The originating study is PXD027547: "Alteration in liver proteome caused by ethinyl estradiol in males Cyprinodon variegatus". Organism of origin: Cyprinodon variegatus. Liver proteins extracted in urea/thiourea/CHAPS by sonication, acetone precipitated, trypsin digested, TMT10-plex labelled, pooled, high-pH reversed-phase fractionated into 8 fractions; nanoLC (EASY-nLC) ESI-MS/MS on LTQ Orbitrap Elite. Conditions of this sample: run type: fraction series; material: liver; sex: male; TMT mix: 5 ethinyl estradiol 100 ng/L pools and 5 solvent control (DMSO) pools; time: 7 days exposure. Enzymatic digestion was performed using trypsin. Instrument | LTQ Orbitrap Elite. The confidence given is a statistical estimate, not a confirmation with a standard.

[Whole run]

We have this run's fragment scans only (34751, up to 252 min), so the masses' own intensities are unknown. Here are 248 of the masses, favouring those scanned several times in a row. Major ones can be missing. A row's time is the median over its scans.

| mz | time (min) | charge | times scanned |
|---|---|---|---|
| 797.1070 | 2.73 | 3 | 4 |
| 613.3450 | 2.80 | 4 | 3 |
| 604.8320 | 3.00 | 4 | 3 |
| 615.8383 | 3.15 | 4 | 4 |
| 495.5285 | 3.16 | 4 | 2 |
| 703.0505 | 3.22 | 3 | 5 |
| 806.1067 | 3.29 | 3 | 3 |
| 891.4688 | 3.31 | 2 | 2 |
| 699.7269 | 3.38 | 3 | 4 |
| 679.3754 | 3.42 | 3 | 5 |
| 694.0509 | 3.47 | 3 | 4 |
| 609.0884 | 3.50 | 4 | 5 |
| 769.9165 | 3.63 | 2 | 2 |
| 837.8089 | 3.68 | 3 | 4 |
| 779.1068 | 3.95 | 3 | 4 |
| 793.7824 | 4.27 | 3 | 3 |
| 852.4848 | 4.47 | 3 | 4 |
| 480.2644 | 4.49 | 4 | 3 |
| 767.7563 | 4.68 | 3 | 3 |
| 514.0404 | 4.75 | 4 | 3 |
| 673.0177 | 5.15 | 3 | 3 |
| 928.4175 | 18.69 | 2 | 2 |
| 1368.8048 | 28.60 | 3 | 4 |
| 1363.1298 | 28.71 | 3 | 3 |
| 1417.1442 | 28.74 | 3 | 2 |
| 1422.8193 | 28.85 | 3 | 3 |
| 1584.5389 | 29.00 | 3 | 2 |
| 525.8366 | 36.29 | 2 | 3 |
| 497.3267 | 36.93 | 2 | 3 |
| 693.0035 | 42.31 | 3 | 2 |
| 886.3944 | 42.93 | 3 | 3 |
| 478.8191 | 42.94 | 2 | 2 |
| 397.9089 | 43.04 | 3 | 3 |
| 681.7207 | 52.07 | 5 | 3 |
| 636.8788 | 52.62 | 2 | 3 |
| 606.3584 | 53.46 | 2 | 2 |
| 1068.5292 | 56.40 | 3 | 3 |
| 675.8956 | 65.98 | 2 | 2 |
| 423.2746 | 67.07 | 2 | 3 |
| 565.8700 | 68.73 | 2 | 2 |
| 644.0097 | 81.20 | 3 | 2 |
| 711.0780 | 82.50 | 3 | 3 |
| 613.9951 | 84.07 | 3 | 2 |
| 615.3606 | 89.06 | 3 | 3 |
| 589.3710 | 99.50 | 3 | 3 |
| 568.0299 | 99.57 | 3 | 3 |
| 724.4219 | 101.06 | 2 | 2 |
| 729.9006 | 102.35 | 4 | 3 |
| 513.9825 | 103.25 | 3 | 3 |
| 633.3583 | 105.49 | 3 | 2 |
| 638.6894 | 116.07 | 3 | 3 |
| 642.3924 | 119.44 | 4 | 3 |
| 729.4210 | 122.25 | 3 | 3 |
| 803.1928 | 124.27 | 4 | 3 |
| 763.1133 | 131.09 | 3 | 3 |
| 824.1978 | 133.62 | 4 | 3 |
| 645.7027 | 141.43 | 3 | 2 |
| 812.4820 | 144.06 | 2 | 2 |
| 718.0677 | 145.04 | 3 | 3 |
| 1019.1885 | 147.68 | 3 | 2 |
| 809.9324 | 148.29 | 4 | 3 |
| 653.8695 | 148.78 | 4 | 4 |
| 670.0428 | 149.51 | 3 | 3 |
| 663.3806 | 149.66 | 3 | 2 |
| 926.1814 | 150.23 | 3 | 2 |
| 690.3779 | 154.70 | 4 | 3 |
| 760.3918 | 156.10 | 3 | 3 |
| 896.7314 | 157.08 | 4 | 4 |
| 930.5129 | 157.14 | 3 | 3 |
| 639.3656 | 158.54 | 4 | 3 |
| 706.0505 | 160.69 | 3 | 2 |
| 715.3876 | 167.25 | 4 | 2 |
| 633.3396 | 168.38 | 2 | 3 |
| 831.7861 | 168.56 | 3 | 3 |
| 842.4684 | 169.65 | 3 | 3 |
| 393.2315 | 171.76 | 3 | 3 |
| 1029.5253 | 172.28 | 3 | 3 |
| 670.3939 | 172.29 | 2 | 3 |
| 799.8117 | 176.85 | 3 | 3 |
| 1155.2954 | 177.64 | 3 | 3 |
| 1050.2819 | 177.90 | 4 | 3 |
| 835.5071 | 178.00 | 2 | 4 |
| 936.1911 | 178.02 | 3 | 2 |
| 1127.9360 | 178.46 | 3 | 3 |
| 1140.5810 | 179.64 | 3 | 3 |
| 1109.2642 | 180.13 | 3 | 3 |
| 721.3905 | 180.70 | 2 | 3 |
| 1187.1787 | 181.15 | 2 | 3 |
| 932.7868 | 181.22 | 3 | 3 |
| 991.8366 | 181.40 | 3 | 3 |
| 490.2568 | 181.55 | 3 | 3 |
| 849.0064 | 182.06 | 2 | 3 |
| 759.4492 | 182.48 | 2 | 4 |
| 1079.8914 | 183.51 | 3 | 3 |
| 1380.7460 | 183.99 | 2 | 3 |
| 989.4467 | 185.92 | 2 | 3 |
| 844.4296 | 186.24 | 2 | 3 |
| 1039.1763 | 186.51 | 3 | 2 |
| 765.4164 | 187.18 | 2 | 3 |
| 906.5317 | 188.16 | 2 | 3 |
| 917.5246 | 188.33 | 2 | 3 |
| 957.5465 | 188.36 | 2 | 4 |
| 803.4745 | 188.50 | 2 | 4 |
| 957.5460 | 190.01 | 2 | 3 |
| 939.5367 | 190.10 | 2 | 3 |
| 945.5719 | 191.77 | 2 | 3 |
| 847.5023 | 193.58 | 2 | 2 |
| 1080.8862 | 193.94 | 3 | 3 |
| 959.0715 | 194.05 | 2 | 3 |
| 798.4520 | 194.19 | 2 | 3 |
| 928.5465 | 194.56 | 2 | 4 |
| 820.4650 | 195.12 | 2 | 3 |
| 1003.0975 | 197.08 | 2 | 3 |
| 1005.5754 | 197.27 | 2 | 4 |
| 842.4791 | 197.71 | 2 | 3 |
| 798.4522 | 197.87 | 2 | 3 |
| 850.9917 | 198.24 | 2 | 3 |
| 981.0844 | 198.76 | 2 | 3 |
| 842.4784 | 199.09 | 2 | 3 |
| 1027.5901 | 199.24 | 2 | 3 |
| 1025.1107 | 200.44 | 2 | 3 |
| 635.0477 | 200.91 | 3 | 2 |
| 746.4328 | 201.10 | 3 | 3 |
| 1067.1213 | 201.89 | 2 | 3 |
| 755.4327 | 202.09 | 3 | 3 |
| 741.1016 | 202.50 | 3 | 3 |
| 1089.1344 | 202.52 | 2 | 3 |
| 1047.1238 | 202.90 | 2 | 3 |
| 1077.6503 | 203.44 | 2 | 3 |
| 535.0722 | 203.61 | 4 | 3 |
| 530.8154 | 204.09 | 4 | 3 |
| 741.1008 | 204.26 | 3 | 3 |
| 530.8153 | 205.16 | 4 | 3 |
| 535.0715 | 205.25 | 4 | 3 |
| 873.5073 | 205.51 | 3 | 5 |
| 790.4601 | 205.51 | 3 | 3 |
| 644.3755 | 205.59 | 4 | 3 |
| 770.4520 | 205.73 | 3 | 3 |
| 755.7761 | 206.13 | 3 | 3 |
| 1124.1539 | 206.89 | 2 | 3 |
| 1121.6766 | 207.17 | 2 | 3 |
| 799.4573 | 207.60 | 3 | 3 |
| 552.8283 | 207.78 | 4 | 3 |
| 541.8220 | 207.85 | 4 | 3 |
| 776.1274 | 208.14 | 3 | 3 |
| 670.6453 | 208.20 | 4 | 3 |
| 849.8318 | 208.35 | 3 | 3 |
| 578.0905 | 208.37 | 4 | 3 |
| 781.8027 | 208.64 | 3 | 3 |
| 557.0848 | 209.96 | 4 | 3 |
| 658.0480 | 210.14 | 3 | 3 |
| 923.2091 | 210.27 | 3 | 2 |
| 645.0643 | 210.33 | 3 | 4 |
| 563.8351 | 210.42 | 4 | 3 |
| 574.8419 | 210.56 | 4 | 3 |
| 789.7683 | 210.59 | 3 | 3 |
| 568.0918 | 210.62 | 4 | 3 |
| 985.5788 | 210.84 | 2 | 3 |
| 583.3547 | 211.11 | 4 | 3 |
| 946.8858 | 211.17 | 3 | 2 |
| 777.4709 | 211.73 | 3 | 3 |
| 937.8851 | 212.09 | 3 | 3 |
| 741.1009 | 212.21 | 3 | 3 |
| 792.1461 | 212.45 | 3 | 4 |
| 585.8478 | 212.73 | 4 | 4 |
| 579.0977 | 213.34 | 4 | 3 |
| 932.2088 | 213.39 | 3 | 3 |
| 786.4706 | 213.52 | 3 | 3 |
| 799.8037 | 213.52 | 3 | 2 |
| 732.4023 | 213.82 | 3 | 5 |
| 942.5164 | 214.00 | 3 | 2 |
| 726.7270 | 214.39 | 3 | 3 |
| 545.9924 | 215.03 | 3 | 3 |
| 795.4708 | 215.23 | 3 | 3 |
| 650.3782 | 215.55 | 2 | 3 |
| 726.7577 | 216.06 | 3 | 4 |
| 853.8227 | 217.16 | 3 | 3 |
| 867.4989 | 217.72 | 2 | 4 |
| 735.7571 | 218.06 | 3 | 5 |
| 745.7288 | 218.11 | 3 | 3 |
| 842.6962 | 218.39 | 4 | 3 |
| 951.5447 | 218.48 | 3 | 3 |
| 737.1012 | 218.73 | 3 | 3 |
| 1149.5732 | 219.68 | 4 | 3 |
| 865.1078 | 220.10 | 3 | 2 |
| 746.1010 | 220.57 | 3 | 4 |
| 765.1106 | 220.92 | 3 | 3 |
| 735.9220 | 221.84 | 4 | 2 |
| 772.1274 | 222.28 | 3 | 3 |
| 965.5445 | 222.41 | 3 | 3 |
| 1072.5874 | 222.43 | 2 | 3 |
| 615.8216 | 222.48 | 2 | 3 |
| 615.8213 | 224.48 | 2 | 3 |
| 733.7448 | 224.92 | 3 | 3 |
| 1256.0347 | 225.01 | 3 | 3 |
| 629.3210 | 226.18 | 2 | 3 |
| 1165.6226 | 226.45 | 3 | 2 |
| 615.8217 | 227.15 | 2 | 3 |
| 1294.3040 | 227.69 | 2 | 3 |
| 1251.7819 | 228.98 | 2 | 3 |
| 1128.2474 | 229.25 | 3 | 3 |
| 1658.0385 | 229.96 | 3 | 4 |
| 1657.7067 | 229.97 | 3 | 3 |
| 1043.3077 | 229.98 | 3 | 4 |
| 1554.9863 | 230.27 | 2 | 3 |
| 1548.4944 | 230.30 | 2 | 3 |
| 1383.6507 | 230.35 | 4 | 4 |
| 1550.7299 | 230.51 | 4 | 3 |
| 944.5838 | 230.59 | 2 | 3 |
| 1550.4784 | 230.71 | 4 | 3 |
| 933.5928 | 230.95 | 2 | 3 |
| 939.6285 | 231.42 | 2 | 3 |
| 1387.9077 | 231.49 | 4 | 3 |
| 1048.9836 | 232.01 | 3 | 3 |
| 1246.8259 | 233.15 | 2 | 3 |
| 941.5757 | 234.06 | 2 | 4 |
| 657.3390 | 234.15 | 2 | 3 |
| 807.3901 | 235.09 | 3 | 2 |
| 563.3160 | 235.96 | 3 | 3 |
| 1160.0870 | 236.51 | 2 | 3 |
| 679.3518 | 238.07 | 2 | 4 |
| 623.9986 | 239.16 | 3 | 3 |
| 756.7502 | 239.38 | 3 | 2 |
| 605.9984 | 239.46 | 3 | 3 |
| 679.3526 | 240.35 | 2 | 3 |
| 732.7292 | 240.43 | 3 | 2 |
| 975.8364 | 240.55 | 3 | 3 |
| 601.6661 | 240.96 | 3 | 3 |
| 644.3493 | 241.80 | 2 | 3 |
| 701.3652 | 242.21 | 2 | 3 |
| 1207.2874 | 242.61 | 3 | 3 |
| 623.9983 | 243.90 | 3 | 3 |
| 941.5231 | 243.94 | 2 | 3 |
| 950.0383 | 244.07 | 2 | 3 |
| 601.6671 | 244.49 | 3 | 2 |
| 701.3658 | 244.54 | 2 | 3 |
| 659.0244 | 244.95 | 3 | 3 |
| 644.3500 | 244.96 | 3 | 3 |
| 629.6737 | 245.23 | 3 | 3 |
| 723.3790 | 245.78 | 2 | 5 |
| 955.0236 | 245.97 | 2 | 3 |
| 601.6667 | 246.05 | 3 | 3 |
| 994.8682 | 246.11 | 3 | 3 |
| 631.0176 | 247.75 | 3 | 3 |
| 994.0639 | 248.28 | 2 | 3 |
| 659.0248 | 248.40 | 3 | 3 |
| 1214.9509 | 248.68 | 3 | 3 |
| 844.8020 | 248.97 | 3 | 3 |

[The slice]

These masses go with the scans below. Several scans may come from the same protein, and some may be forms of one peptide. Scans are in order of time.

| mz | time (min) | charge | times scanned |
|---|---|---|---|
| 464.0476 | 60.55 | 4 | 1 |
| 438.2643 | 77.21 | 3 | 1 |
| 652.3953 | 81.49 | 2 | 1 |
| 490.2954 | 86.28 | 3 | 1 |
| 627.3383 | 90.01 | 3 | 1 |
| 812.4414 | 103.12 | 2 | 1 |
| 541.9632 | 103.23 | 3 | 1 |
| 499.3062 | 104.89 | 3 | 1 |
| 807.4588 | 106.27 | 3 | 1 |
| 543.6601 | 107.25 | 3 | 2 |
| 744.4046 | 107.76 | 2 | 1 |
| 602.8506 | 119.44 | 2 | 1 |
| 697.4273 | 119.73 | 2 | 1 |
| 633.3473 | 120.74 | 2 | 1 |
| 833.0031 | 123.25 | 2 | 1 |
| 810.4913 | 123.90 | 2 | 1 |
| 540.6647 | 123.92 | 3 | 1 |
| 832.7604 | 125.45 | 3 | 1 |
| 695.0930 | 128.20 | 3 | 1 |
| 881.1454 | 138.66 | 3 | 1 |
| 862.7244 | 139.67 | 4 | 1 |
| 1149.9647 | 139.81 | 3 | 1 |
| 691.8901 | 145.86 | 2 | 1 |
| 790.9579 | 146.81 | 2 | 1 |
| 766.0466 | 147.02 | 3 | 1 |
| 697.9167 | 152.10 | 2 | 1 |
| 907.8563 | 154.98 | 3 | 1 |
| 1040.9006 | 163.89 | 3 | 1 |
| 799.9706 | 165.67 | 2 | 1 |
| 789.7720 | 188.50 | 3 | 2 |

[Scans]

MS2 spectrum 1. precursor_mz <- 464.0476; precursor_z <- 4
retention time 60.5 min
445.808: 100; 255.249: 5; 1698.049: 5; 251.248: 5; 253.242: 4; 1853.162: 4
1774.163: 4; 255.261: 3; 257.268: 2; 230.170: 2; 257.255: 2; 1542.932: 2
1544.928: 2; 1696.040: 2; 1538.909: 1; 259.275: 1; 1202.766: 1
First choice: [+229.1629]-K[+229.1629]K[+229.1629]EEFQK[+229.1629], 60%
Protein: Lectin, mannose-binding, 1 (A0A3Q2E995), if the peptide is right
Ions assigned:
- b4, 1202.766
- precursor, 1853.162
- intact tag, 230.170

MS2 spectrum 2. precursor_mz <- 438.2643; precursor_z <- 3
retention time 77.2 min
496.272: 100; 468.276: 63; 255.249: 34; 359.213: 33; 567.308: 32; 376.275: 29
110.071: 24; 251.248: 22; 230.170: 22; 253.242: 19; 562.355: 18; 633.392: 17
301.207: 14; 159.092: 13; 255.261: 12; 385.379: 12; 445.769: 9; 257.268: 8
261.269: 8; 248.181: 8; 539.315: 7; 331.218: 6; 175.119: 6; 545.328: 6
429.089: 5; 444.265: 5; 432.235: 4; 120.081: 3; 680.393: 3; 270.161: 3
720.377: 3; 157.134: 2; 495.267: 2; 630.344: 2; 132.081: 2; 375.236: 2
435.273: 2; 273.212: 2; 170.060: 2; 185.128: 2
First choice: [+229.1629]-EHALAWK[+229.1629], 99%
Protein: Phosphoribosylglycinamide formyltransferase (A0A3Q2D3C4)
Ions assigned:
- y1, 376.275
- y2, 562.355
- y3, 633.392
- b1, 359.213
- b2, 496.272
- b3, 567.308
- b4, 680.393
- y2-NH3, 545.328
- a1, 331.218
- a2, 468.276
- a3, 539.315
- internal-AL-CO, 157.134
- internal-AL, 185.128
- Imm-H, 110.071
- Imm-W, 159.092
- intact tag, 230.170

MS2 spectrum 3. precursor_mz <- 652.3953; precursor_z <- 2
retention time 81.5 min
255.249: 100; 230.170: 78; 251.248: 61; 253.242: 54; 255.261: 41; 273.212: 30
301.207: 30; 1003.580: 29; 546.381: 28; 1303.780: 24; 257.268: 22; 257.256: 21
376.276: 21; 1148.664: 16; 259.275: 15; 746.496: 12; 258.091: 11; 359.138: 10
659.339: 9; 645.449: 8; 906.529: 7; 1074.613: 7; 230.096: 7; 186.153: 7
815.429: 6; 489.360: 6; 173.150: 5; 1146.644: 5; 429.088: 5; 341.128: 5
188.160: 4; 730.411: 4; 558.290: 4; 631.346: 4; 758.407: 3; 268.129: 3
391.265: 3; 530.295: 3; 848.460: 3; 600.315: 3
First choice: [+229.1629]-APC[+57.0215]TVGIK[+229.1629], 99%
Protein: Beta-2-glycoprotein 1 (A0A3Q2CTC2)
Ions assigned:
- y1, 376.276
- y2, 489.360
- y3, 546.381
- y4, 645.449
- y5, 746.496
- y6, 906.529
- y7, 1003.580
- b1, 301.207
- b3, 558.290
- b4, 659.339
- b5, 758.407
- b6, 815.429
- a1, 273.212
- a3, 530.295
- a4, 631.346
- a5, 730.411
- precursor, 1303.780
- internal-PC[+57.0215]T-H2O, 341.128
- internal-PC[+57.0215]T, 359.138
- intact tag, 230.170

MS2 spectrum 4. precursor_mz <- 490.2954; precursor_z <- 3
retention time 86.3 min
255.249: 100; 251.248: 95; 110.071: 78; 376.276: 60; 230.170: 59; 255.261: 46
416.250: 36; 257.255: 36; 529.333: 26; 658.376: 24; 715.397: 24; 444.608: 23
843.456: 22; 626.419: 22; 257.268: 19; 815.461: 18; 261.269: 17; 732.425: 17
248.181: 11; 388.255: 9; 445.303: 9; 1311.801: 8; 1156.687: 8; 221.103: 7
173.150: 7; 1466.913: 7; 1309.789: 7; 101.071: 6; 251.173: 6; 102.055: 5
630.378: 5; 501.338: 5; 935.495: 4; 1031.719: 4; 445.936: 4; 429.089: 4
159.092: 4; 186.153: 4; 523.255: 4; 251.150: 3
First choice: [+229.1629]-WIEGQHLK[+229.1629], 90%
Protein: a variant or close relative of Complement factor H-related protein 5-like (A0A3Q2EAN1)
Ions assigned:
- y1, 376.276
- y3, 626.419
- b1, 416.250
- b2, 529.333
- b3, 658.376
- b4, 715.397
- b5, 843.456
- a1, 388.255
- a2, 501.338
- a3, 630.378
- a5, 815.461
- Imm-Q, 101.071
- Imm-E, 102.055
- Imm-H, 110.071
- Imm-W, 159.092
- intact tag, 230.170

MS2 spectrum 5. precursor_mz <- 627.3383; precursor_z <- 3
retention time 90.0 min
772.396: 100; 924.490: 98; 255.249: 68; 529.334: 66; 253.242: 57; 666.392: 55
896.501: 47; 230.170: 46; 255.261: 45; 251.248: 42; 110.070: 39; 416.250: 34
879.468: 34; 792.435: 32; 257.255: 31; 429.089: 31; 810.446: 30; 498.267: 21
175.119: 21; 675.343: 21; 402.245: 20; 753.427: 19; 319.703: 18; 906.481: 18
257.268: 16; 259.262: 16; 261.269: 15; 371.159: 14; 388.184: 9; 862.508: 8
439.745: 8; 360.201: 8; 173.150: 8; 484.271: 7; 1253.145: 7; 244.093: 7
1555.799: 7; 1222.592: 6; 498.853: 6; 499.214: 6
First choice: [+229.1629]-WIHSGNAIPSADQVR, 99%
Protein: Lectin, mannose-binding, 1 (A0A3Q2E995)
Ions assigned:
- y1, 175.119
- y3, 402.245
- y6, 675.343
- y7, 772.396
- b1, 416.250
- b2, 529.334
- b3, 666.392
- b4, 753.427
- b5, 810.446
- b6, 924.490
- b7^2, 498.267
- b5-H2O, 792.435
- b6-H2O, 906.481
- a6, 896.501
- internal-DQ, 244.093
- internal-PSAD, 371.159
- internal-PSADQ, 499.214
- Imm-H, 110.070
- intact tag, 230.170

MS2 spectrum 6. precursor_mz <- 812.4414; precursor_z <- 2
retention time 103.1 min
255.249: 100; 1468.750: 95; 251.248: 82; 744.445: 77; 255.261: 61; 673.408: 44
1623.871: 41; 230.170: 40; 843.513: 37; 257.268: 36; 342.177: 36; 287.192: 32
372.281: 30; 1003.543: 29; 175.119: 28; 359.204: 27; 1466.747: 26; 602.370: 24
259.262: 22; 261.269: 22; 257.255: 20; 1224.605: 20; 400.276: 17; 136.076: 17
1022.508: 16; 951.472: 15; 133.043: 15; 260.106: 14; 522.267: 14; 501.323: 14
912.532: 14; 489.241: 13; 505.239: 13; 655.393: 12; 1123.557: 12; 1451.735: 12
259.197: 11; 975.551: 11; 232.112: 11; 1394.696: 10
First choice: [+229.1629]-GLTTAAVC[+57.0215]VYPSR, 99%
Protein: deoxyribose-phosphate aldolase (A0A3Q2EGI3)
Ions assigned:
- y1, 175.119
- y3, 359.204
- y4, 522.267
- y8, 951.472
- y9, 1022.508
- y10, 1123.557
- y11, 1224.605
- b1, 287.192
- b2, 400.276
- b3, 501.323
- b4, 602.370
- b5, 673.408
- b6, 744.445
- b7, 843.513
- b8, 1003.543
- y3-NH3, 342.177
- y4-NH3, 505.239
- b5-H2O, 655.393
- a1, 259.197
- a2, 372.281
- a8, 975.551
- precursor, 1623.871
- internal-VC[+57.0215]-CO, 232.112
- internal-VC[+57.0215], 260.106
- Imm-C(cam), 133.043
- Imm-Y, 136.076
- intact tag, 230.170

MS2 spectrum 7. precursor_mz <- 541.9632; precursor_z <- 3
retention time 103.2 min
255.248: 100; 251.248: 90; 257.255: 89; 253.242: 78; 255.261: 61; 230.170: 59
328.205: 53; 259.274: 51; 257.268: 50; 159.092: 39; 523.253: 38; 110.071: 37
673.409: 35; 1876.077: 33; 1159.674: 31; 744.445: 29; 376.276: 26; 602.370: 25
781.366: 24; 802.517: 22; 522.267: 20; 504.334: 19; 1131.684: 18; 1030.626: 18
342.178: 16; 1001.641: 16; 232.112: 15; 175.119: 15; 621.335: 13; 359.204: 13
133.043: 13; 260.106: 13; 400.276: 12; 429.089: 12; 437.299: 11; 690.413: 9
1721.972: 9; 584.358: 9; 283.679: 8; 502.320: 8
Same neutral mass as scan 6, in a different charge state and at about the same time. Shared peaks include that scan's b2, b4, b5, b6, y1, y3 and y4.
First choice: [+229.1629]-GLTTAAVC[+57.0215]VYPSR, 99%
Protein: deoxyribose-phosphate aldolase (A0A3Q2EGI3)
Ions assigned:
- y1, 175.119
- y3, 359.204
- y4, 522.267
- y5, 621.335
- y6, 781.366
- b2, 400.276
- b4, 602.370
- b5, 673.409
- b6, 744.445
- y3-NH3, 342.178
- b4-H2O, 584.358
- Imm-C(cam), 133.043
- intact tag, 230.170

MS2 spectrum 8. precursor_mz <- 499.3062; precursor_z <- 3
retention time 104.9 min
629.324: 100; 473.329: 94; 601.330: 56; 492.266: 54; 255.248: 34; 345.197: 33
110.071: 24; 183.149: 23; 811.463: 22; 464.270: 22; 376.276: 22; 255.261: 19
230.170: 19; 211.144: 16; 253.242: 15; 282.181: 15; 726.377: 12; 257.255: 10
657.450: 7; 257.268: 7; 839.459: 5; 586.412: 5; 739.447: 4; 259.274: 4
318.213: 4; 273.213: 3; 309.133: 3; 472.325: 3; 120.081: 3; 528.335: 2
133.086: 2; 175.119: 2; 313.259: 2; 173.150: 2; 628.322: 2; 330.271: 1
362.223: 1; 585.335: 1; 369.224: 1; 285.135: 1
First choice: [+229.1629]-DFHPLAIPK[+229.1629], 99%
Protein: Ependymin-2-like (A0A3Q2FR96)
Ions assigned:
- y1, 376.276
- y2, 473.329
- y3, 586.412
- y4, 657.450
- b1, 345.197
- b2, 492.266
- b3, 629.324
- b4, 726.377
- b5, 839.459
- a2, 464.270
- a3, 601.330
- a5, 811.463
- internal-PL-CO, 183.149
- internal-PL, 211.144
- internal-PLA, 282.181
- internal-FH, 285.135
- Imm-H, 110.071
- Imm-F, 120.081
- intact tag, 230.170

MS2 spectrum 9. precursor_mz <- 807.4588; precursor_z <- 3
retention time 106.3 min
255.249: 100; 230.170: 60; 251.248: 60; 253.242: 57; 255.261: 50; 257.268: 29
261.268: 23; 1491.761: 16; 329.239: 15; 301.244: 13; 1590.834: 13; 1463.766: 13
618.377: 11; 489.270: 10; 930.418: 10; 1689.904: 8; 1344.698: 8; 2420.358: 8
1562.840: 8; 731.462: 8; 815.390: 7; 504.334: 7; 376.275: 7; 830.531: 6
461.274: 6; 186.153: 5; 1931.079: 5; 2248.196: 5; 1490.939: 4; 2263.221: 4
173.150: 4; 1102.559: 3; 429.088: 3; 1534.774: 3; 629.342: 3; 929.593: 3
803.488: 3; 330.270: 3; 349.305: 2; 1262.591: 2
First choice: [+229.1629]-VC[+57.0215]PNDDK[+229.1629]GFVVINQK[+229.1629], 99%
Protein: Chaperonin containing TCP1, subunit 6A (zeta 1) (A0A3Q2CHU3)
Ions assigned:
- y1, 376.275
- y2, 504.334
- y3, 618.377
- y4, 731.462
- y5, 830.531
- y6, 929.593
- y9, 1490.939
- y10^2, 803.488
- b1, 329.239
- b2, 489.270
- b5, 815.390
- b6, 930.418
- b8, 1344.698
- b9, 1491.761
- b10, 1590.834
- b11, 1689.904
- a1, 301.244
- a2, 461.274
- a9, 1463.766
- a10, 1562.840
- precursor, 2420.358
- intact tag, 230.170

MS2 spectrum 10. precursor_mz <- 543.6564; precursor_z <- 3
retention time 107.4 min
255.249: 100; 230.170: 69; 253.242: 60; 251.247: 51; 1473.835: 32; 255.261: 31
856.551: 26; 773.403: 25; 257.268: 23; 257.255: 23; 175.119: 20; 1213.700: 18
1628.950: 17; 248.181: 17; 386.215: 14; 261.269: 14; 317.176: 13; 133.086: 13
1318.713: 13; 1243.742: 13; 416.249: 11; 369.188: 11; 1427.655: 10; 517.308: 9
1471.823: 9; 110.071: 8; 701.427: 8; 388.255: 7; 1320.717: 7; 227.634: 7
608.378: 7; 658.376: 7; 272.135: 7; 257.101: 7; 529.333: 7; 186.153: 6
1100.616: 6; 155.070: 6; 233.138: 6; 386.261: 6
First choice: [+229.1629]-WIEDLK[+229.1629]PNR, 99%
Protein: Beta-2-glycoprotein 1 (A0A3Q2CTC2)
Ions assigned:
- y1, 175.119
- y3, 386.215
- y5, 856.551
- y7, 1100.616
- y8, 1213.700
- b1, 416.249
- b2, 529.333
- b3, 658.376
- b4, 773.403
- b6, 1243.742
- y2-NH3, 272.135
- y3-NH3, 369.188
- a1, 388.255
- precursor, 1628.950
- intact tag, 230.170

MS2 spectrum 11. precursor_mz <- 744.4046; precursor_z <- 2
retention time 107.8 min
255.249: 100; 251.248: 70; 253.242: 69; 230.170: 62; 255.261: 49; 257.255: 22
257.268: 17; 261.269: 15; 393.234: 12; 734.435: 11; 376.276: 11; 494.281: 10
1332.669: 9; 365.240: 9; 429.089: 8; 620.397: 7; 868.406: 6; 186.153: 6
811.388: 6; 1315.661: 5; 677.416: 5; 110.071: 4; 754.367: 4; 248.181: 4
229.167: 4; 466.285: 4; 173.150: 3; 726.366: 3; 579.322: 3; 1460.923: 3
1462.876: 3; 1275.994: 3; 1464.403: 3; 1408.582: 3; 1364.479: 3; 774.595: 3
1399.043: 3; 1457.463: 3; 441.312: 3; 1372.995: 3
First choice: [+229.1629]-YTMEGGPFK[+229.1629], 90%
Protein: Complement factor H-related protein 5-like (A0A3Q2EAN1)
Ions assigned:
- y1, 376.276
- y3, 620.397
- y4, 677.416
- y5, 734.435
- b1, 393.234
- b2, 494.281
- b4, 754.367
- b5, 811.388
- b6, 868.406
- a1, 365.240
- a2, 466.285
- a4, 726.366
- intact tag, 230.170

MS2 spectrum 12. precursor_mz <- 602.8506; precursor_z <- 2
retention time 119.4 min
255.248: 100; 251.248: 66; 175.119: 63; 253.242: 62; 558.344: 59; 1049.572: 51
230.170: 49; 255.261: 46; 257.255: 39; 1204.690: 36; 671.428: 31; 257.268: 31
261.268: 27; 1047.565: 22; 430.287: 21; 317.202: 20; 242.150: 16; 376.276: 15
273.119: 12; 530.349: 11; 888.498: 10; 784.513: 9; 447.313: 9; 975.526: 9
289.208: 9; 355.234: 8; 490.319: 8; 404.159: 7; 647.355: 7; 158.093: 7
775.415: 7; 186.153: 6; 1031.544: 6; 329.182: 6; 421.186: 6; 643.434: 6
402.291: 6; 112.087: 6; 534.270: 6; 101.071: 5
First choice: [+229.1629]-SLQLLMDR, 99%
Protein: Eukaryotic translation initiation factor 3 subunit H (EIF3H, A0A3Q2EHE6)
Ions assigned:
- y1, 175.119
- y3, 421.186
- y4, 534.270
- y5, 647.355
- y6, 775.415
- y7, 888.498
- b1, 317.202
- b2, 430.287
- b3, 558.344
- b4, 671.428
- b5, 784.513
- y1-NH3, 158.093
- y2-NH3, 273.119
- y3-NH3, 404.159
- a1, 289.208
- a2, 402.291
- a3, 530.349
- a4, 643.434
- precursor, 1204.690
- internal-LQL, 355.234
- Imm-Q, 101.071
- Imm-R-NH3, 112.087
- intact tag, 230.170

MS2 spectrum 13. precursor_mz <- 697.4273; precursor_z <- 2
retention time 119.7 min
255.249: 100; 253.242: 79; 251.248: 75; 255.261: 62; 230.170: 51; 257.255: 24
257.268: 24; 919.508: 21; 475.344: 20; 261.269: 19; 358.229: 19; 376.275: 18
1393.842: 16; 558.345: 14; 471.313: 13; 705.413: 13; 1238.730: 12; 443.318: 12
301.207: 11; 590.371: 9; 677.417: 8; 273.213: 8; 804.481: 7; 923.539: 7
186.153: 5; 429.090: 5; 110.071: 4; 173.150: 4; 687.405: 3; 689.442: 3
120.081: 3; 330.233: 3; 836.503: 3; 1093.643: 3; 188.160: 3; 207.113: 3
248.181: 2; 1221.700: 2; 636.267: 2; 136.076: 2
First choice: [+229.1629]-AGISFVDVK[+229.1629], 99%
Protein: Inter-alpha-trypsin inhibitor heavy chain 3b, tandem duplicate 1 (A0A3Q2ECL5)
Ions assigned:
- y1, 376.275
- y2, 475.344
- y3, 590.371
- y4, 689.442
- y5, 836.503
- y6, 923.539
- y8, 1093.643
- b1, 301.207
- b2, 358.229
- b3, 471.313
- b4, 558.345
- b5, 705.413
- b6, 804.481
- b7, 919.508
- b5-H2O, 687.405
- a1, 273.213
- a2, 330.233
- a3, 443.318
- a5, 677.417
- precursor, 1393.842
- Imm-F, 120.081
- intact tag, 230.170

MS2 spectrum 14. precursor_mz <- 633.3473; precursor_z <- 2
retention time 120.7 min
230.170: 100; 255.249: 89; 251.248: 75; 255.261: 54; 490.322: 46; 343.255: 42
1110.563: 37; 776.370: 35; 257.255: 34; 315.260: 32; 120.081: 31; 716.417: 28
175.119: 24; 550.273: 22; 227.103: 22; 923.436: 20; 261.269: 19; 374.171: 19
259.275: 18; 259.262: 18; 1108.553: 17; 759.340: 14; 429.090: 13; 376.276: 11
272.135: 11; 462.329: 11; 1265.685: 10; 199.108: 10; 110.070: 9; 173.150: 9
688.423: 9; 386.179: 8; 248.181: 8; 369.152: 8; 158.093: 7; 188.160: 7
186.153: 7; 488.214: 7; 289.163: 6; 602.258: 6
First choice: [+229.1629]-LFPEFNNR, 99%
Protein: Carboxypeptidase (A0A3Q2FT04)
Ions assigned:
- y1, 175.119
- y2, 289.163
- y4, 550.273
- y6, 776.370
- y7, 923.436
- b1, 343.255
- b2, 490.322
- b4, 716.417
- y1-NH3, 158.093
- y2-NH3, 272.135
- y3-NH3, 386.179
- y6-NH3, 759.340
- a1, 315.260
- a2, 462.329
- a4, 688.423
- precursor, 1265.685
- internal-FPE, 374.171
- internal-PEFN, 488.214
- internal-PEFNN, 602.258
- Imm-F, 120.081
- intact tag, 230.170

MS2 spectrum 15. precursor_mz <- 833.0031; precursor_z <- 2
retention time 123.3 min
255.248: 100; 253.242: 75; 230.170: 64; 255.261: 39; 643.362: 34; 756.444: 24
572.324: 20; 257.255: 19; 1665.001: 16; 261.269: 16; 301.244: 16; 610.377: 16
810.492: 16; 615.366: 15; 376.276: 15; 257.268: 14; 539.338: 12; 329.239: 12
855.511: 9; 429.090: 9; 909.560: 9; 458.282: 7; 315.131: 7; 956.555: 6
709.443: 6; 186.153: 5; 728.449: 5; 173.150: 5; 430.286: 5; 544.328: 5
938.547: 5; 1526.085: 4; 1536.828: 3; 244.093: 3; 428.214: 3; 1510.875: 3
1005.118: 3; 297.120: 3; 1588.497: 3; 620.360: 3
First choice: [+229.1629]-VENAIVTVAYK[+229.1629], 99%
Protein: Complement factor H-related protein 5-like (A0A3Q2EAN1)
Ions assigned:
- y1, 376.276
- y2, 539.338
- y3, 610.377
- y4, 709.443
- y5, 810.492
- y6, 909.560
- b1, 329.239
- b2, 458.282
- b3, 572.324
- b4, 643.362
- b5, 756.444
- b6, 855.511
- b7, 956.555
- b7-H2O, 938.547
- a1, 301.244
- a2, 430.286
- a3, 544.328
- a4, 615.366
- a5, 728.449
- precursor, 1665.001
- internal-ENA-H2O, 297.120
- internal-ENA, 315.131
- internal-ENAI, 428.214
- intact tag, 230.170

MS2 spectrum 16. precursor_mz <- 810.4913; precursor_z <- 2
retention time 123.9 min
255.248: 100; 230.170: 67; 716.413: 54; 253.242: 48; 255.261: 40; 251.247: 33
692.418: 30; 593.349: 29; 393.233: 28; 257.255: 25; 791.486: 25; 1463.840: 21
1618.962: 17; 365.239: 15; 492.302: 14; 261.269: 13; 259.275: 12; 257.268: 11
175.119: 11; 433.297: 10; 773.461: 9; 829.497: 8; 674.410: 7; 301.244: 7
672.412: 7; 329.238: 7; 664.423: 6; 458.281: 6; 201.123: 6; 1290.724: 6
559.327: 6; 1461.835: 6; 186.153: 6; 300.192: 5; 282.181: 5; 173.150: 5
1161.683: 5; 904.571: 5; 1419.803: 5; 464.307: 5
First choice: [+229.1629]-YVTVVIPGEGK[+229.1629], 99%
Protein: Si:ch211-215k15.4 (A0A3Q2DAQ4)
Ions assigned:
- y2, 433.297
- y5, 716.413
- y6, 829.497
- b1, 393.233
- b2, 492.302
- b3, 593.349
- b4, 692.418
- b5, 791.486
- b6, 904.571
- b4-H2O, 674.410
- a1, 365.239
- a2, 464.307
- a4, 664.423
- internal-VTV-H2O, 282.181
- internal-VTV, 300.192
- intact tag, 230.170

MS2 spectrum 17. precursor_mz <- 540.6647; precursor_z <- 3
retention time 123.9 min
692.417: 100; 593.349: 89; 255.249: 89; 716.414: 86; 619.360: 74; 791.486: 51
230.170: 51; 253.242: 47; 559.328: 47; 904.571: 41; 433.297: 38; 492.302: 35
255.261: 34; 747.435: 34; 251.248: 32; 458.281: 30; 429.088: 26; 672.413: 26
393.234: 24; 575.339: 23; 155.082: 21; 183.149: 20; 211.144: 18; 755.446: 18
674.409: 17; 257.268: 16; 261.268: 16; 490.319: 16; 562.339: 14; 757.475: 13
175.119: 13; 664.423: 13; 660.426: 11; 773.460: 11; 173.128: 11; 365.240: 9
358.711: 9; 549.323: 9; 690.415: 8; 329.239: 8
The same neutral mass as scan 16, at another charge and at about the same time. Shared peaks include scan 16's b1, b2, b3, b4, b5, b6, y2 and y5.
First choice: [+229.1629]-YVTVVIPGEGK[+229.1629], 99%
Protein: Si:ch211-215k15.4 (A0A3Q2DAQ4)
Ions assigned:
- y2, 433.297
- y3, 562.339
- y4, 619.360
- y5, 716.414
- y5^2, 358.711
- b1, 393.234
- b2, 492.302
- b3, 593.349
- b4, 692.417
- b5, 791.486
- b6, 904.571
- b3-H2O, 575.339
- b4-H2O, 674.409
- a1, 365.240
- a4, 664.423
- internal-PG, 155.082
- internal-IP-CO, 183.149
- internal-IP, 211.144
- intact tag, 230.170

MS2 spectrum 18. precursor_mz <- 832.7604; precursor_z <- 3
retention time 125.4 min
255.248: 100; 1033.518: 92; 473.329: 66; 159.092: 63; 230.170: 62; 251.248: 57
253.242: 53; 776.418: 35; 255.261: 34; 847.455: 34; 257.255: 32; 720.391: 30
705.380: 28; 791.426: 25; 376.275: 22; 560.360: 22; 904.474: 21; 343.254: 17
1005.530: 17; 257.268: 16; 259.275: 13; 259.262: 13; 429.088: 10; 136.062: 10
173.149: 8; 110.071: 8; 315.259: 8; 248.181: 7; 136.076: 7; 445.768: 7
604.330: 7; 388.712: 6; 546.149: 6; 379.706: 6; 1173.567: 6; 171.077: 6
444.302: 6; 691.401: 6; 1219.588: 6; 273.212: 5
First choice: [+229.1629]-ITC[+57.0215]TAAGEWTSANLAC[+57.0215]SPK[+229.1629], 99%
Protein: Beta-2-glycoprotein 1 (A0A3Q2CTC2)
Ions assigned:
- y1, 376.275
- y2, 473.329
- y3, 560.360
- y4, 720.391
- y5, 791.426
- b1, 343.254
- b2, 444.302
- b3, 604.330
- b4, 705.380
- b5, 776.418
- b6, 847.455
- b7, 904.474
- b8, 1033.518
- b9, 1219.588
- a1, 315.259
- Imm-W, 159.092
- intact tag, 230.170

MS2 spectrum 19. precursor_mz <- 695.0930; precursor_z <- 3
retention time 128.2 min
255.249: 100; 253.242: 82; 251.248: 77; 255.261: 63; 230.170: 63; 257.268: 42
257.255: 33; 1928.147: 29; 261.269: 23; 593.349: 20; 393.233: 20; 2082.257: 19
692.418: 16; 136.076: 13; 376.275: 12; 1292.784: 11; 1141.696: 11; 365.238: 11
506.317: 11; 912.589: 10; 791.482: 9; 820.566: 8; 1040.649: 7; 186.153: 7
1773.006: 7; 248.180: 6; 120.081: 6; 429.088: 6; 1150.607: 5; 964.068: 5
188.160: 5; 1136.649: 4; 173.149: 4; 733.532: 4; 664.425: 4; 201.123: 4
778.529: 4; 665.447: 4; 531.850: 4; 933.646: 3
First choice: [+229.1629]-YLSVVTEEISK[+229.1629]K[+229.1629], 99%
Protein: Lectin, mannose-binding, 1 (A0A3Q2E995)
Ions assigned:
- y1, 376.275
- y2, 733.532
- y3, 820.566
- y4, 933.646
- y5^2, 531.850
- y7, 1292.784
- b1, 393.233
- b2, 506.317
- b3, 593.349
- b4, 692.418
- b5, 791.482
- a1, 365.238
- a4, 664.425
- Imm-Y, 136.076
- intact tag, 230.170

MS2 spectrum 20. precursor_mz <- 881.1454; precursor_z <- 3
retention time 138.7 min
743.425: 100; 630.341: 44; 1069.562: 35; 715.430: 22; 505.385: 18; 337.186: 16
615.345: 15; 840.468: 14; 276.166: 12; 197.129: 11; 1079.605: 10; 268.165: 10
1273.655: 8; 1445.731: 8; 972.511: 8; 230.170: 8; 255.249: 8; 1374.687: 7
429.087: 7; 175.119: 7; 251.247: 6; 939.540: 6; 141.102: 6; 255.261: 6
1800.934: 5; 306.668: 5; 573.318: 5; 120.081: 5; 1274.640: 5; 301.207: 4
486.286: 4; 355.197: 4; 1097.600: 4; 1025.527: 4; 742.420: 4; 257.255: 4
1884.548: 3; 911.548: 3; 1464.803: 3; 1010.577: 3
First choice: [+229.1629]-AANSGLPVASVATGFPAGQTPLETR, 99%
Protein: deoxyribose-phosphate aldolase (A0A3Q2EGI3)
Ions assigned:
- y1, 175.119
- y2, 276.166
- y5, 615.345
- y9, 972.511
- y10, 1069.562
- y12, 1273.655
- y13, 1374.687
- y14, 1445.731
- b1, 301.207
- b3, 486.286
- b4, 573.318
- b5, 630.341
- b6, 743.425
- b7, 840.468
- b8, 939.540
- b9, 1010.577
- b10, 1097.600
- b10-H2O, 1079.605
- a6, 715.430
- a8, 911.548
- internal-PV, 197.129
- internal-GLP, 268.165
- internal-SGLP, 355.197
- Imm-F, 120.081
- intact tag, 230.170

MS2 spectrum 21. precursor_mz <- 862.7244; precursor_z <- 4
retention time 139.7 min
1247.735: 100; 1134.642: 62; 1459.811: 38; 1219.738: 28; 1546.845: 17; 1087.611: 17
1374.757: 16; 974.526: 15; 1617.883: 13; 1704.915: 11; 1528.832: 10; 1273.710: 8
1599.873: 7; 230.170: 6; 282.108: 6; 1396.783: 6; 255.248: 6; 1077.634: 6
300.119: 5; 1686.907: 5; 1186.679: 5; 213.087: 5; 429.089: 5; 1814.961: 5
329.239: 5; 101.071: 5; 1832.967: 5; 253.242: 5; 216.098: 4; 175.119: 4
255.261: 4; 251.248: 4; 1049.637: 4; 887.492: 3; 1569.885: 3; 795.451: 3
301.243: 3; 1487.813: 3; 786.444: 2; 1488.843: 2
First choice: [+229.1629]-K[+229.1629]GTSTGSGLPDSASQQLTSVISTQQELLR, 99%
Protein: Lectin, mannose-binding, 1 (A0A3Q2E995)
Ions assigned:
- y1, 175.119
- y6, 786.444
- y7, 887.492
- y8, 974.526
- y9, 1087.611
- y10, 1186.679
- y11, 1273.710
- y12, 1374.757
- b7, 1077.634
- b8, 1134.642
- b9, 1247.735
- b11, 1459.811
- b12, 1546.845
- b13, 1617.883
- b14, 1704.915
- b15, 1832.967
- b12-H2O, 1528.832
- b13-H2O, 1599.873
- b14-H2O, 1686.907
- b15-H2O, 1814.961
- a7, 1049.637
- a9, 1219.738
- internal-PD, 213.087
- internal-SQ, 216.098
- internal-PDS-H2O, 282.108
- internal-PDS, 300.119
- Imm-Q, 101.071
- intact tag, 230.170

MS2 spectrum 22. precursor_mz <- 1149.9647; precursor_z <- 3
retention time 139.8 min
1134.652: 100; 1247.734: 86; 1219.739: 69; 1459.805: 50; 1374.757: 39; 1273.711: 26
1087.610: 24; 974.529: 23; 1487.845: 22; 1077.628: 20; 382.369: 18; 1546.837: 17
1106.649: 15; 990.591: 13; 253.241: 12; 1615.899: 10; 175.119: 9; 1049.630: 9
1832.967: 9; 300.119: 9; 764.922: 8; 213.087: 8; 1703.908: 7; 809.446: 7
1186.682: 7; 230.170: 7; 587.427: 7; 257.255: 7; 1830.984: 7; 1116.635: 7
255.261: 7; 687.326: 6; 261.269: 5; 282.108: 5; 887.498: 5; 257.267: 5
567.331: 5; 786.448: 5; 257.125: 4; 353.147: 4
The same neutral mass as scan 21, at another charge and at about the same time. The peaks in common include scan 21's y1, y6, y7, y8, y9, y10, y11 and y12.
First choice: [+229.1629]-K[+229.1629]GTSTGSGLPDSASQQLTSVISTQQELLR, 99%
Protein: Lectin, mannose-binding, 1 (A0A3Q2E995)
Ions assigned:
- y1, 175.119
- y6, 786.448
- y7, 887.498
- y8, 974.529
- y9, 1087.610
- y10, 1186.682
- y11, 1273.711
- y12, 1374.757
- y13, 1487.845
- y14, 1615.899
- y16, 1830.984
- b1, 587.427
- b6, 990.591
- b7, 1077.628
- b8, 1134.652
- b9, 1247.734
- b11, 1459.805
- b12, 1546.837
- b13^2, 809.446
- b15, 1832.967
- b8-H2O, 1116.635
- b12-H2O^2, 764.922
- a7, 1049.630
- a8, 1106.649
- a9, 1219.739
- internal-PD, 213.087
- internal-QQ, 257.125
- internal-PDS-H2O, 282.108
- internal-PDS, 300.119
- intact tag, 230.170

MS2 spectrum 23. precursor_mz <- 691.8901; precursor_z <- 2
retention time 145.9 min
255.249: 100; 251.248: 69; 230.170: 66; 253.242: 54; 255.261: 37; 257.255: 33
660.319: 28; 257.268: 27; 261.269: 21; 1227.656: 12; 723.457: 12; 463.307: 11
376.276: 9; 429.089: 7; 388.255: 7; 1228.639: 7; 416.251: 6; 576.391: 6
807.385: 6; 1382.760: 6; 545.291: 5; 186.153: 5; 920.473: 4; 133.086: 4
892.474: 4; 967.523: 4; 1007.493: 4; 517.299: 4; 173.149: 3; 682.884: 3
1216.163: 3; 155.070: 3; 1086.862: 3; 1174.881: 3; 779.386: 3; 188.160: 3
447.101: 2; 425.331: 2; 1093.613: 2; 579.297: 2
First choice: [+229.1629]-WEDFLSK[+229.1629], 99%
Protein: Eukaryotic translation initiation factor 4 gamma, 1a (A0A3Q2GB81)
Ions assigned:
- y1, 376.276
- y2, 463.307
- y3, 576.391
- y4, 723.457
- y6, 967.523
- b1, 416.251
- b2, 545.291
- b3, 660.319
- b4, 807.385
- b5, 920.473
- b6, 1007.493
- a1, 388.255
- a2, 517.299
- a5, 892.474
- precursor-H2O^2, 682.884
- intact tag, 230.170

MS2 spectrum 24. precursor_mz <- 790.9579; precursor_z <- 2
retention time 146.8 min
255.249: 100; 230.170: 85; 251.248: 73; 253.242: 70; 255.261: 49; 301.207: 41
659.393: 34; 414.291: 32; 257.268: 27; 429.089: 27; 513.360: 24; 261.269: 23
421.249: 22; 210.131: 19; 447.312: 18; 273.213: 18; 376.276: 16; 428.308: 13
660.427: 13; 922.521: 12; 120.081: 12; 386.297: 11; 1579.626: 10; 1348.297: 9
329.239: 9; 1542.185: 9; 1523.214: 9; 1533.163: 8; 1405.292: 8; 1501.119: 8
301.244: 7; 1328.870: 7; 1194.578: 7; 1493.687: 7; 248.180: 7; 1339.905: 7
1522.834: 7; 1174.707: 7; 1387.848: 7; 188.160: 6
First choice: [+229.1629]-AIVFFDPDAK[+229.1629], 99%
Protein: Hepatocyte nuclear factor 4, gamma (A0A3Q2CCM3)
Ions assigned:
- y1, 376.276
- y2, 447.312
- y4, 659.393
- b1, 301.207
- b2, 414.291
- b3, 513.360
- b4, 660.427
- b6, 922.521
- a1, 273.213
- a2, 386.297
- Imm-F, 120.081
- intact tag, 230.170

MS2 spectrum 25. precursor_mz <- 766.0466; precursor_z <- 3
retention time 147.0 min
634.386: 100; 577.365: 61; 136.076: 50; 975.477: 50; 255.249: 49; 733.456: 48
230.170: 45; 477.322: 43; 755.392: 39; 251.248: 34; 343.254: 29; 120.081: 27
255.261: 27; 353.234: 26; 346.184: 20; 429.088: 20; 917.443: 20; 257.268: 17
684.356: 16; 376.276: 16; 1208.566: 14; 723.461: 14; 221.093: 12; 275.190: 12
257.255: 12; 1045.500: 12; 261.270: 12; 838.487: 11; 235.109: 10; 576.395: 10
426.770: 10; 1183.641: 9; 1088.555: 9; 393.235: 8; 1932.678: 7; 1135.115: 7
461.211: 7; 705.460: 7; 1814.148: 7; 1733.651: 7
First choice: [+229.1629]-YFGSAYGIYGAASNAIDGNR, 90%
Protein: Si:ch211-215k15.4 (A0A3Q2DAQ4)
Ions assigned:
- y3, 346.184
- y4, 461.211
- y9, 917.443
- y11, 1045.500
- y12, 1208.566
- b1, 393.235
- b4, 684.356
- b5, 755.392
- b7, 975.477
- b8, 1088.555
- Imm-F, 120.081
- Imm-Y, 136.076
- intact tag, 230.170
Probable co-eluting peptide: [+229.1629]-LPHGVFTSDFQDFVTK[+229.1629] [z=3] - y1 376.276, y2 477.322, y3 576.395, b3 577.365, b4 634.386, y4 723.461, b5 733.456, y5 838.487

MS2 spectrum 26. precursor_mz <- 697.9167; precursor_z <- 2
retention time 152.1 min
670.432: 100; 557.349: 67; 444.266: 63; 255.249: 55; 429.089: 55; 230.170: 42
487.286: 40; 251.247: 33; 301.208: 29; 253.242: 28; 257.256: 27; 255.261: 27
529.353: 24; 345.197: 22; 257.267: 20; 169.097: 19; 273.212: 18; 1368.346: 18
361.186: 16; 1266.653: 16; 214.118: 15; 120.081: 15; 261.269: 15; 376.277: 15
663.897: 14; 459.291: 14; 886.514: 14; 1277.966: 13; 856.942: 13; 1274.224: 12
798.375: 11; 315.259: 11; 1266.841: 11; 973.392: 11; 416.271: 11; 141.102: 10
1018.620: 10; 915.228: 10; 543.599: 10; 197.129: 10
First choice: no peptide assigned

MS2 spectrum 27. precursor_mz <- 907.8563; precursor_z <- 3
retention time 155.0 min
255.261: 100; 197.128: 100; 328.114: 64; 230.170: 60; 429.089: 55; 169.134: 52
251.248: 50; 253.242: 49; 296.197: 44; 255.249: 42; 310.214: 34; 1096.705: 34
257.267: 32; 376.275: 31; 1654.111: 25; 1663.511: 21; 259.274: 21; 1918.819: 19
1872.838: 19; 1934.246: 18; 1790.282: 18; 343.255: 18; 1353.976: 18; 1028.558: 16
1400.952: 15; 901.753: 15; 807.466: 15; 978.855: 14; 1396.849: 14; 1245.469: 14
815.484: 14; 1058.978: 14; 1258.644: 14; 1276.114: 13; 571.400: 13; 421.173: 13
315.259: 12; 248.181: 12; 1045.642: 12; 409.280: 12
First choice: none found

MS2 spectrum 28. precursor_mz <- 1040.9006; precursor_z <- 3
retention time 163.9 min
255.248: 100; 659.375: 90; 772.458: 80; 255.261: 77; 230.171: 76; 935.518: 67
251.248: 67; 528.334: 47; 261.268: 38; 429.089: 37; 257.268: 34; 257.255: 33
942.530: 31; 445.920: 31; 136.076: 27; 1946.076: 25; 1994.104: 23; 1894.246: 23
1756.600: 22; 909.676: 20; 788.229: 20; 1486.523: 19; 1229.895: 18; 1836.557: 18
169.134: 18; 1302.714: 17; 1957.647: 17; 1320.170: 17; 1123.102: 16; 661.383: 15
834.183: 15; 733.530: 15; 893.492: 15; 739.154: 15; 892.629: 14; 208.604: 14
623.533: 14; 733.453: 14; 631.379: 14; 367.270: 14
First choice: [+229.1629]-IANMLYLESPVGVGFSYSDDK[+229.1629]K[+229.1629], 60%
Protein: Carboxypeptidase (A0A3Q2FT04), if the peptide is right
Ions assigned:
- y2, 733.530
- y2^2, 367.270
- b3, 528.334
- b4, 659.375
- b5, 772.458
- b6, 935.518
- a4, 631.379
- Imm-Y, 136.076
- intact tag, 230.171

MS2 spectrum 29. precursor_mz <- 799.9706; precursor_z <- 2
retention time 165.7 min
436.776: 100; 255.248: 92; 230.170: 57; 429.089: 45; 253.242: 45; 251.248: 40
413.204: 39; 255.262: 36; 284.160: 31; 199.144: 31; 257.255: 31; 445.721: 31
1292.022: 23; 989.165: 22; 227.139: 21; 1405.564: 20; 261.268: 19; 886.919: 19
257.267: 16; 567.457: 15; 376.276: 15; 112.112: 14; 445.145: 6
First choice: not identified

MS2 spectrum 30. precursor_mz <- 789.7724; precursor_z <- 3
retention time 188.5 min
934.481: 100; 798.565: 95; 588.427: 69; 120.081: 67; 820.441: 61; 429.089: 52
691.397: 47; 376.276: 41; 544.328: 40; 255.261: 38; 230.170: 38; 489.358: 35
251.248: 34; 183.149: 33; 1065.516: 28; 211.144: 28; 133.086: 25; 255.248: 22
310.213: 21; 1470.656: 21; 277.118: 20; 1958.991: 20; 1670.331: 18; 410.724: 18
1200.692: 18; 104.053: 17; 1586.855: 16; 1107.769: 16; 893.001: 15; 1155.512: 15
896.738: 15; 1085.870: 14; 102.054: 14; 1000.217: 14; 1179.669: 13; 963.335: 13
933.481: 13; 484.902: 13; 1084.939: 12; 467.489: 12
First choice: [+229.1629]-ASVGFENMFEEVPIVIK[+229.1629], 99%
Protein: Eukaryotic translation initiation factor 3 subunit H (EIF3H, A0A3Q2EHE6)
Ions assigned:
- y1, 376.276
- y2, 489.358
- y3, 588.427
- y5, 798.565
- b4, 544.328
- b5, 691.397
- b6, 820.441
- b7, 934.481
- b8, 1065.516
- b11, 1470.656
- internal-PI-CO, 183.149
- internal-PI, 211.144
- internal-FE, 277.118
- internal-VPI, 310.213
- Imm-E, 102.054
- Imm-M, 104.053
- Imm-F, 120.081
- intact tag, 230.170

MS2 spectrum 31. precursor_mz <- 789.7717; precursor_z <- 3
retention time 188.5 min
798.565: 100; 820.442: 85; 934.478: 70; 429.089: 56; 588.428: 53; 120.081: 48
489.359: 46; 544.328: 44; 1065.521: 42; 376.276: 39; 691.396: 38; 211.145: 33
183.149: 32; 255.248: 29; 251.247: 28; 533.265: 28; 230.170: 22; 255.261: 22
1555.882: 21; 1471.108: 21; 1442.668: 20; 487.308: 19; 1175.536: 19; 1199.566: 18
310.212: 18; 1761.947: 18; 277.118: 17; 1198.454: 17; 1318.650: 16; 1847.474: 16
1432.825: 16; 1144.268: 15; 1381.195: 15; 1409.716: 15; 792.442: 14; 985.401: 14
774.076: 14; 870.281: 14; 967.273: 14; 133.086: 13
Same precursor as scan 30 and at about the same time. Shared peaks include scan 30's b5, b6, b7, b8, y1, y2, y3 and y5.
First choice: [+229.1629]-ASVGFENMFEEVPIVIK[+229.1629], 99%
Protein: Eukaryotic translation initiation factor 3 subunit H (EIF3H, A0A3Q2EHE6)
Ions assigned:
- y1, 376.276
- y2, 489.359
- y3, 588.428
- y5, 798.565
- b3, 487.308
- b4, 544.328
- b5, 691.396
- b6, 820.442
- b7, 934.478
- b8, 1065.521
- a6, 792.442
- internal-PI-CO, 183.149
- internal-PI, 211.145
- internal-FE, 277.118
- internal-VPI, 310.212
- Imm-F, 120.081
- intact tag, 230.170

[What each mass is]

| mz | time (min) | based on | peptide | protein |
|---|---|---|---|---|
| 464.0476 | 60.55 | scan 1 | [+229.1629]-K[+229.1629]K[+229.1629]EEFQK[+229.1629] (uncertain) | Lectin, mannose-binding, 1 (A0A3Q2E995), if the peptide is right |
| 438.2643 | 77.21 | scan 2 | [+229.1629]-EHALAWK[+229.1629] | Phosphoribosylglycinamide formyltransferase (A0A3Q2D3C4) |
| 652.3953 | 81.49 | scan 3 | [+229.1629]-APC[+57.0215]TVGIK[+229.1629] | Beta-2-glycoprotein 1 (A0A3Q2CTC2) |
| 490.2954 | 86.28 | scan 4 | [+229.1629]-WIEGQHLK[+229.1629] | a variant or close relative of Complement factor H-related protein 5-like (A0A3Q2EAN1) |
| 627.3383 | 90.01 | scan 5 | [+229.1629]-WIHSGNAIPSADQVR | Lectin, mannose-binding, 1 (A0A3Q2E995) |
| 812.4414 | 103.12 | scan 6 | [+229.1629]-GLTTAAVC[+57.0215]VYPSR | deoxyribose-phosphate aldolase (A0A3Q2EGI3) |
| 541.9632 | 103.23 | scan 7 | [+229.1629]-GLTTAAVC[+57.0215]VYPSR | deoxyribose-phosphate aldolase (A0A3Q2EGI3) |
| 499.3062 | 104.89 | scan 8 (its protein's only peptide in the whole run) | [+229.1629]-DFHPLAIPK[+229.1629] | Ependymin-2-like (A0A3Q2FR96) (rests on one peptide) |
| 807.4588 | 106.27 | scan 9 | [+229.1629]-VC[+57.0215]PNDDK[+229.1629]GFVVINQK[+229.1629] | Chaperonin containing TCP1, subunit 6A (zeta 1) (A0A3Q2CHU3) |
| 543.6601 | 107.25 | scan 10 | [+229.1629]-WIEDLK[+229.1629]PNR | Beta-2-glycoprotein 1 (A0A3Q2CTC2) |
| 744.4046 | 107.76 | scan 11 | [+229.1629]-YTMEGGPFK[+229.1629] | Complement factor H-related protein 5-like (A0A3Q2EAN1) |
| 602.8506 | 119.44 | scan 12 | [+229.1629]-SLQLLMDR | EIF3H |
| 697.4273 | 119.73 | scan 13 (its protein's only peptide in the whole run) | [+229.1629]-AGISFVDVK[+229.1629] | Inter-alpha-trypsin inhibitor heavy chain 3b, tandem duplicate 1 (A0A3Q2ECL5) (rests on one peptide) |
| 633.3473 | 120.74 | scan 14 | [+229.1629]-LFPEFNNR | Carboxypeptidase (A0A3Q2FT04) |
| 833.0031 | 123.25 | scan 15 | [+229.1629]-VENAIVTVAYK[+229.1629] | Complement factor H-related protein 5-like (A0A3Q2EAN1) |
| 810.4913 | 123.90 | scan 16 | [+229.1629]-YVTVVIPGEGK[+229.1629] | Si:ch211-215k15.4 (A0A3Q2DAQ4) |
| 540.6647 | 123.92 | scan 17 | [+229.1629]-YVTVVIPGEGK[+229.1629] | Si:ch211-215k15.4 (A0A3Q2DAQ4) |
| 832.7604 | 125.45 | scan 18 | [+229.1629]-ITC[+57.0215]TAAGEWTSANLAC[+57.0215]SPK[+229.1629] | Beta-2-glycoprotein 1 (A0A3Q2CTC2) |
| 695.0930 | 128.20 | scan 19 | [+229.1629]-YLSVVTEEISK[+229.1629]K[+229.1629] | Lectin, mannose-binding, 1 (A0A3Q2E995) |
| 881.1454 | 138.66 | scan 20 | [+229.1629]-AANSGLPVASVATGFPAGQTPLETR | deoxyribose-phosphate aldolase (A0A3Q2EGI3) |
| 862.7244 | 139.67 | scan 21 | [+229.1629]-K[+229.1629]GTSTGSGLPDSASQQLTSVISTQQELLR | Lectin, mannose-binding, 1 (A0A3Q2E995) |
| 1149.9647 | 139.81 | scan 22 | [+229.1629]-K[+229.1629]GTSTGSGLPDSASQQLTSVISTQQELLR | Lectin, mannose-binding, 1 (A0A3Q2E995) |
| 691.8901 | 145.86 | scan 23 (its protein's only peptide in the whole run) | [+229.1629]-WEDFLSK[+229.1629] | Eukaryotic translation initiation factor 4 gamma, 1a (A0A3Q2GB81) (rests on one peptide) |
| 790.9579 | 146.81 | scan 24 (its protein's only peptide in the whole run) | [+229.1629]-AIVFFDPDAK[+229.1629] | Hepatocyte nuclear factor 4, gamma (A0A3Q2CCM3) (rests on one peptide) |
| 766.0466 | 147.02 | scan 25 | [+229.1629]-YFGSAYGIYGAASNAIDGNR | Si:ch211-215k15.4 (A0A3Q2DAQ4) |
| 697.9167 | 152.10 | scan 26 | unlabelled | - |
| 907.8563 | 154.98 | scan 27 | unlabelled | - |
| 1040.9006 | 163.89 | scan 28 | [+229.1629]-IANMLYLESPVGVGFSYSDDK[+229.1629]K[+229.1629] (uncertain) | Carboxypeptidase (A0A3Q2FT04), if the peptide is right |
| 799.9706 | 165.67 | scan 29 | unlabelled | - |
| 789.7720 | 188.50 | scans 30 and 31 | [+229.1629]-ASVGFENMFEEVPIVIK[+229.1629] | EIF3H |

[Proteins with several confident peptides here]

- Scans 3, 10 and 18: 3 peptides of Beta-2-glycoprotein 1 (A0A3Q2CTC2). These scans cover residues 62-80, 259-266 and 278-286 of its 340 residues.
- Scans 4, 11 and 15: 3 peptides of Complement factor H-related protein 5-like (A0A3Q2EAN1) or of its close relatives.
- Scans 5, 19, 21 and 22: 3 peptides of Lectin, mannose-binding, 1 (A0A3Q2E995). These scans cover residues 62-76 and 357-396 of its 509 residues. Scan 1 may belong here too.
- Scans 6, 7 and 20: 2 peptides of deoxyribose-phosphate aldolase (A0A3Q2EGI3). These scans cover residues 93-105 and 115-139 of its 304 residues.
- Scans 12, 30 and 31: 2 peptides of Eukaryotic translation initiation factor 3 subunit H (EIF3H, A0A3Q2EHE6). These scans cover residues 180-196 and 232-239 of its 341 residues.
- Scans 16, 17 and 25: 2 peptides of Si:ch211-215k15.4 (A0A3Q2DAQ4). These scans cover residues 36-55 and 146-156 of its 315 residues.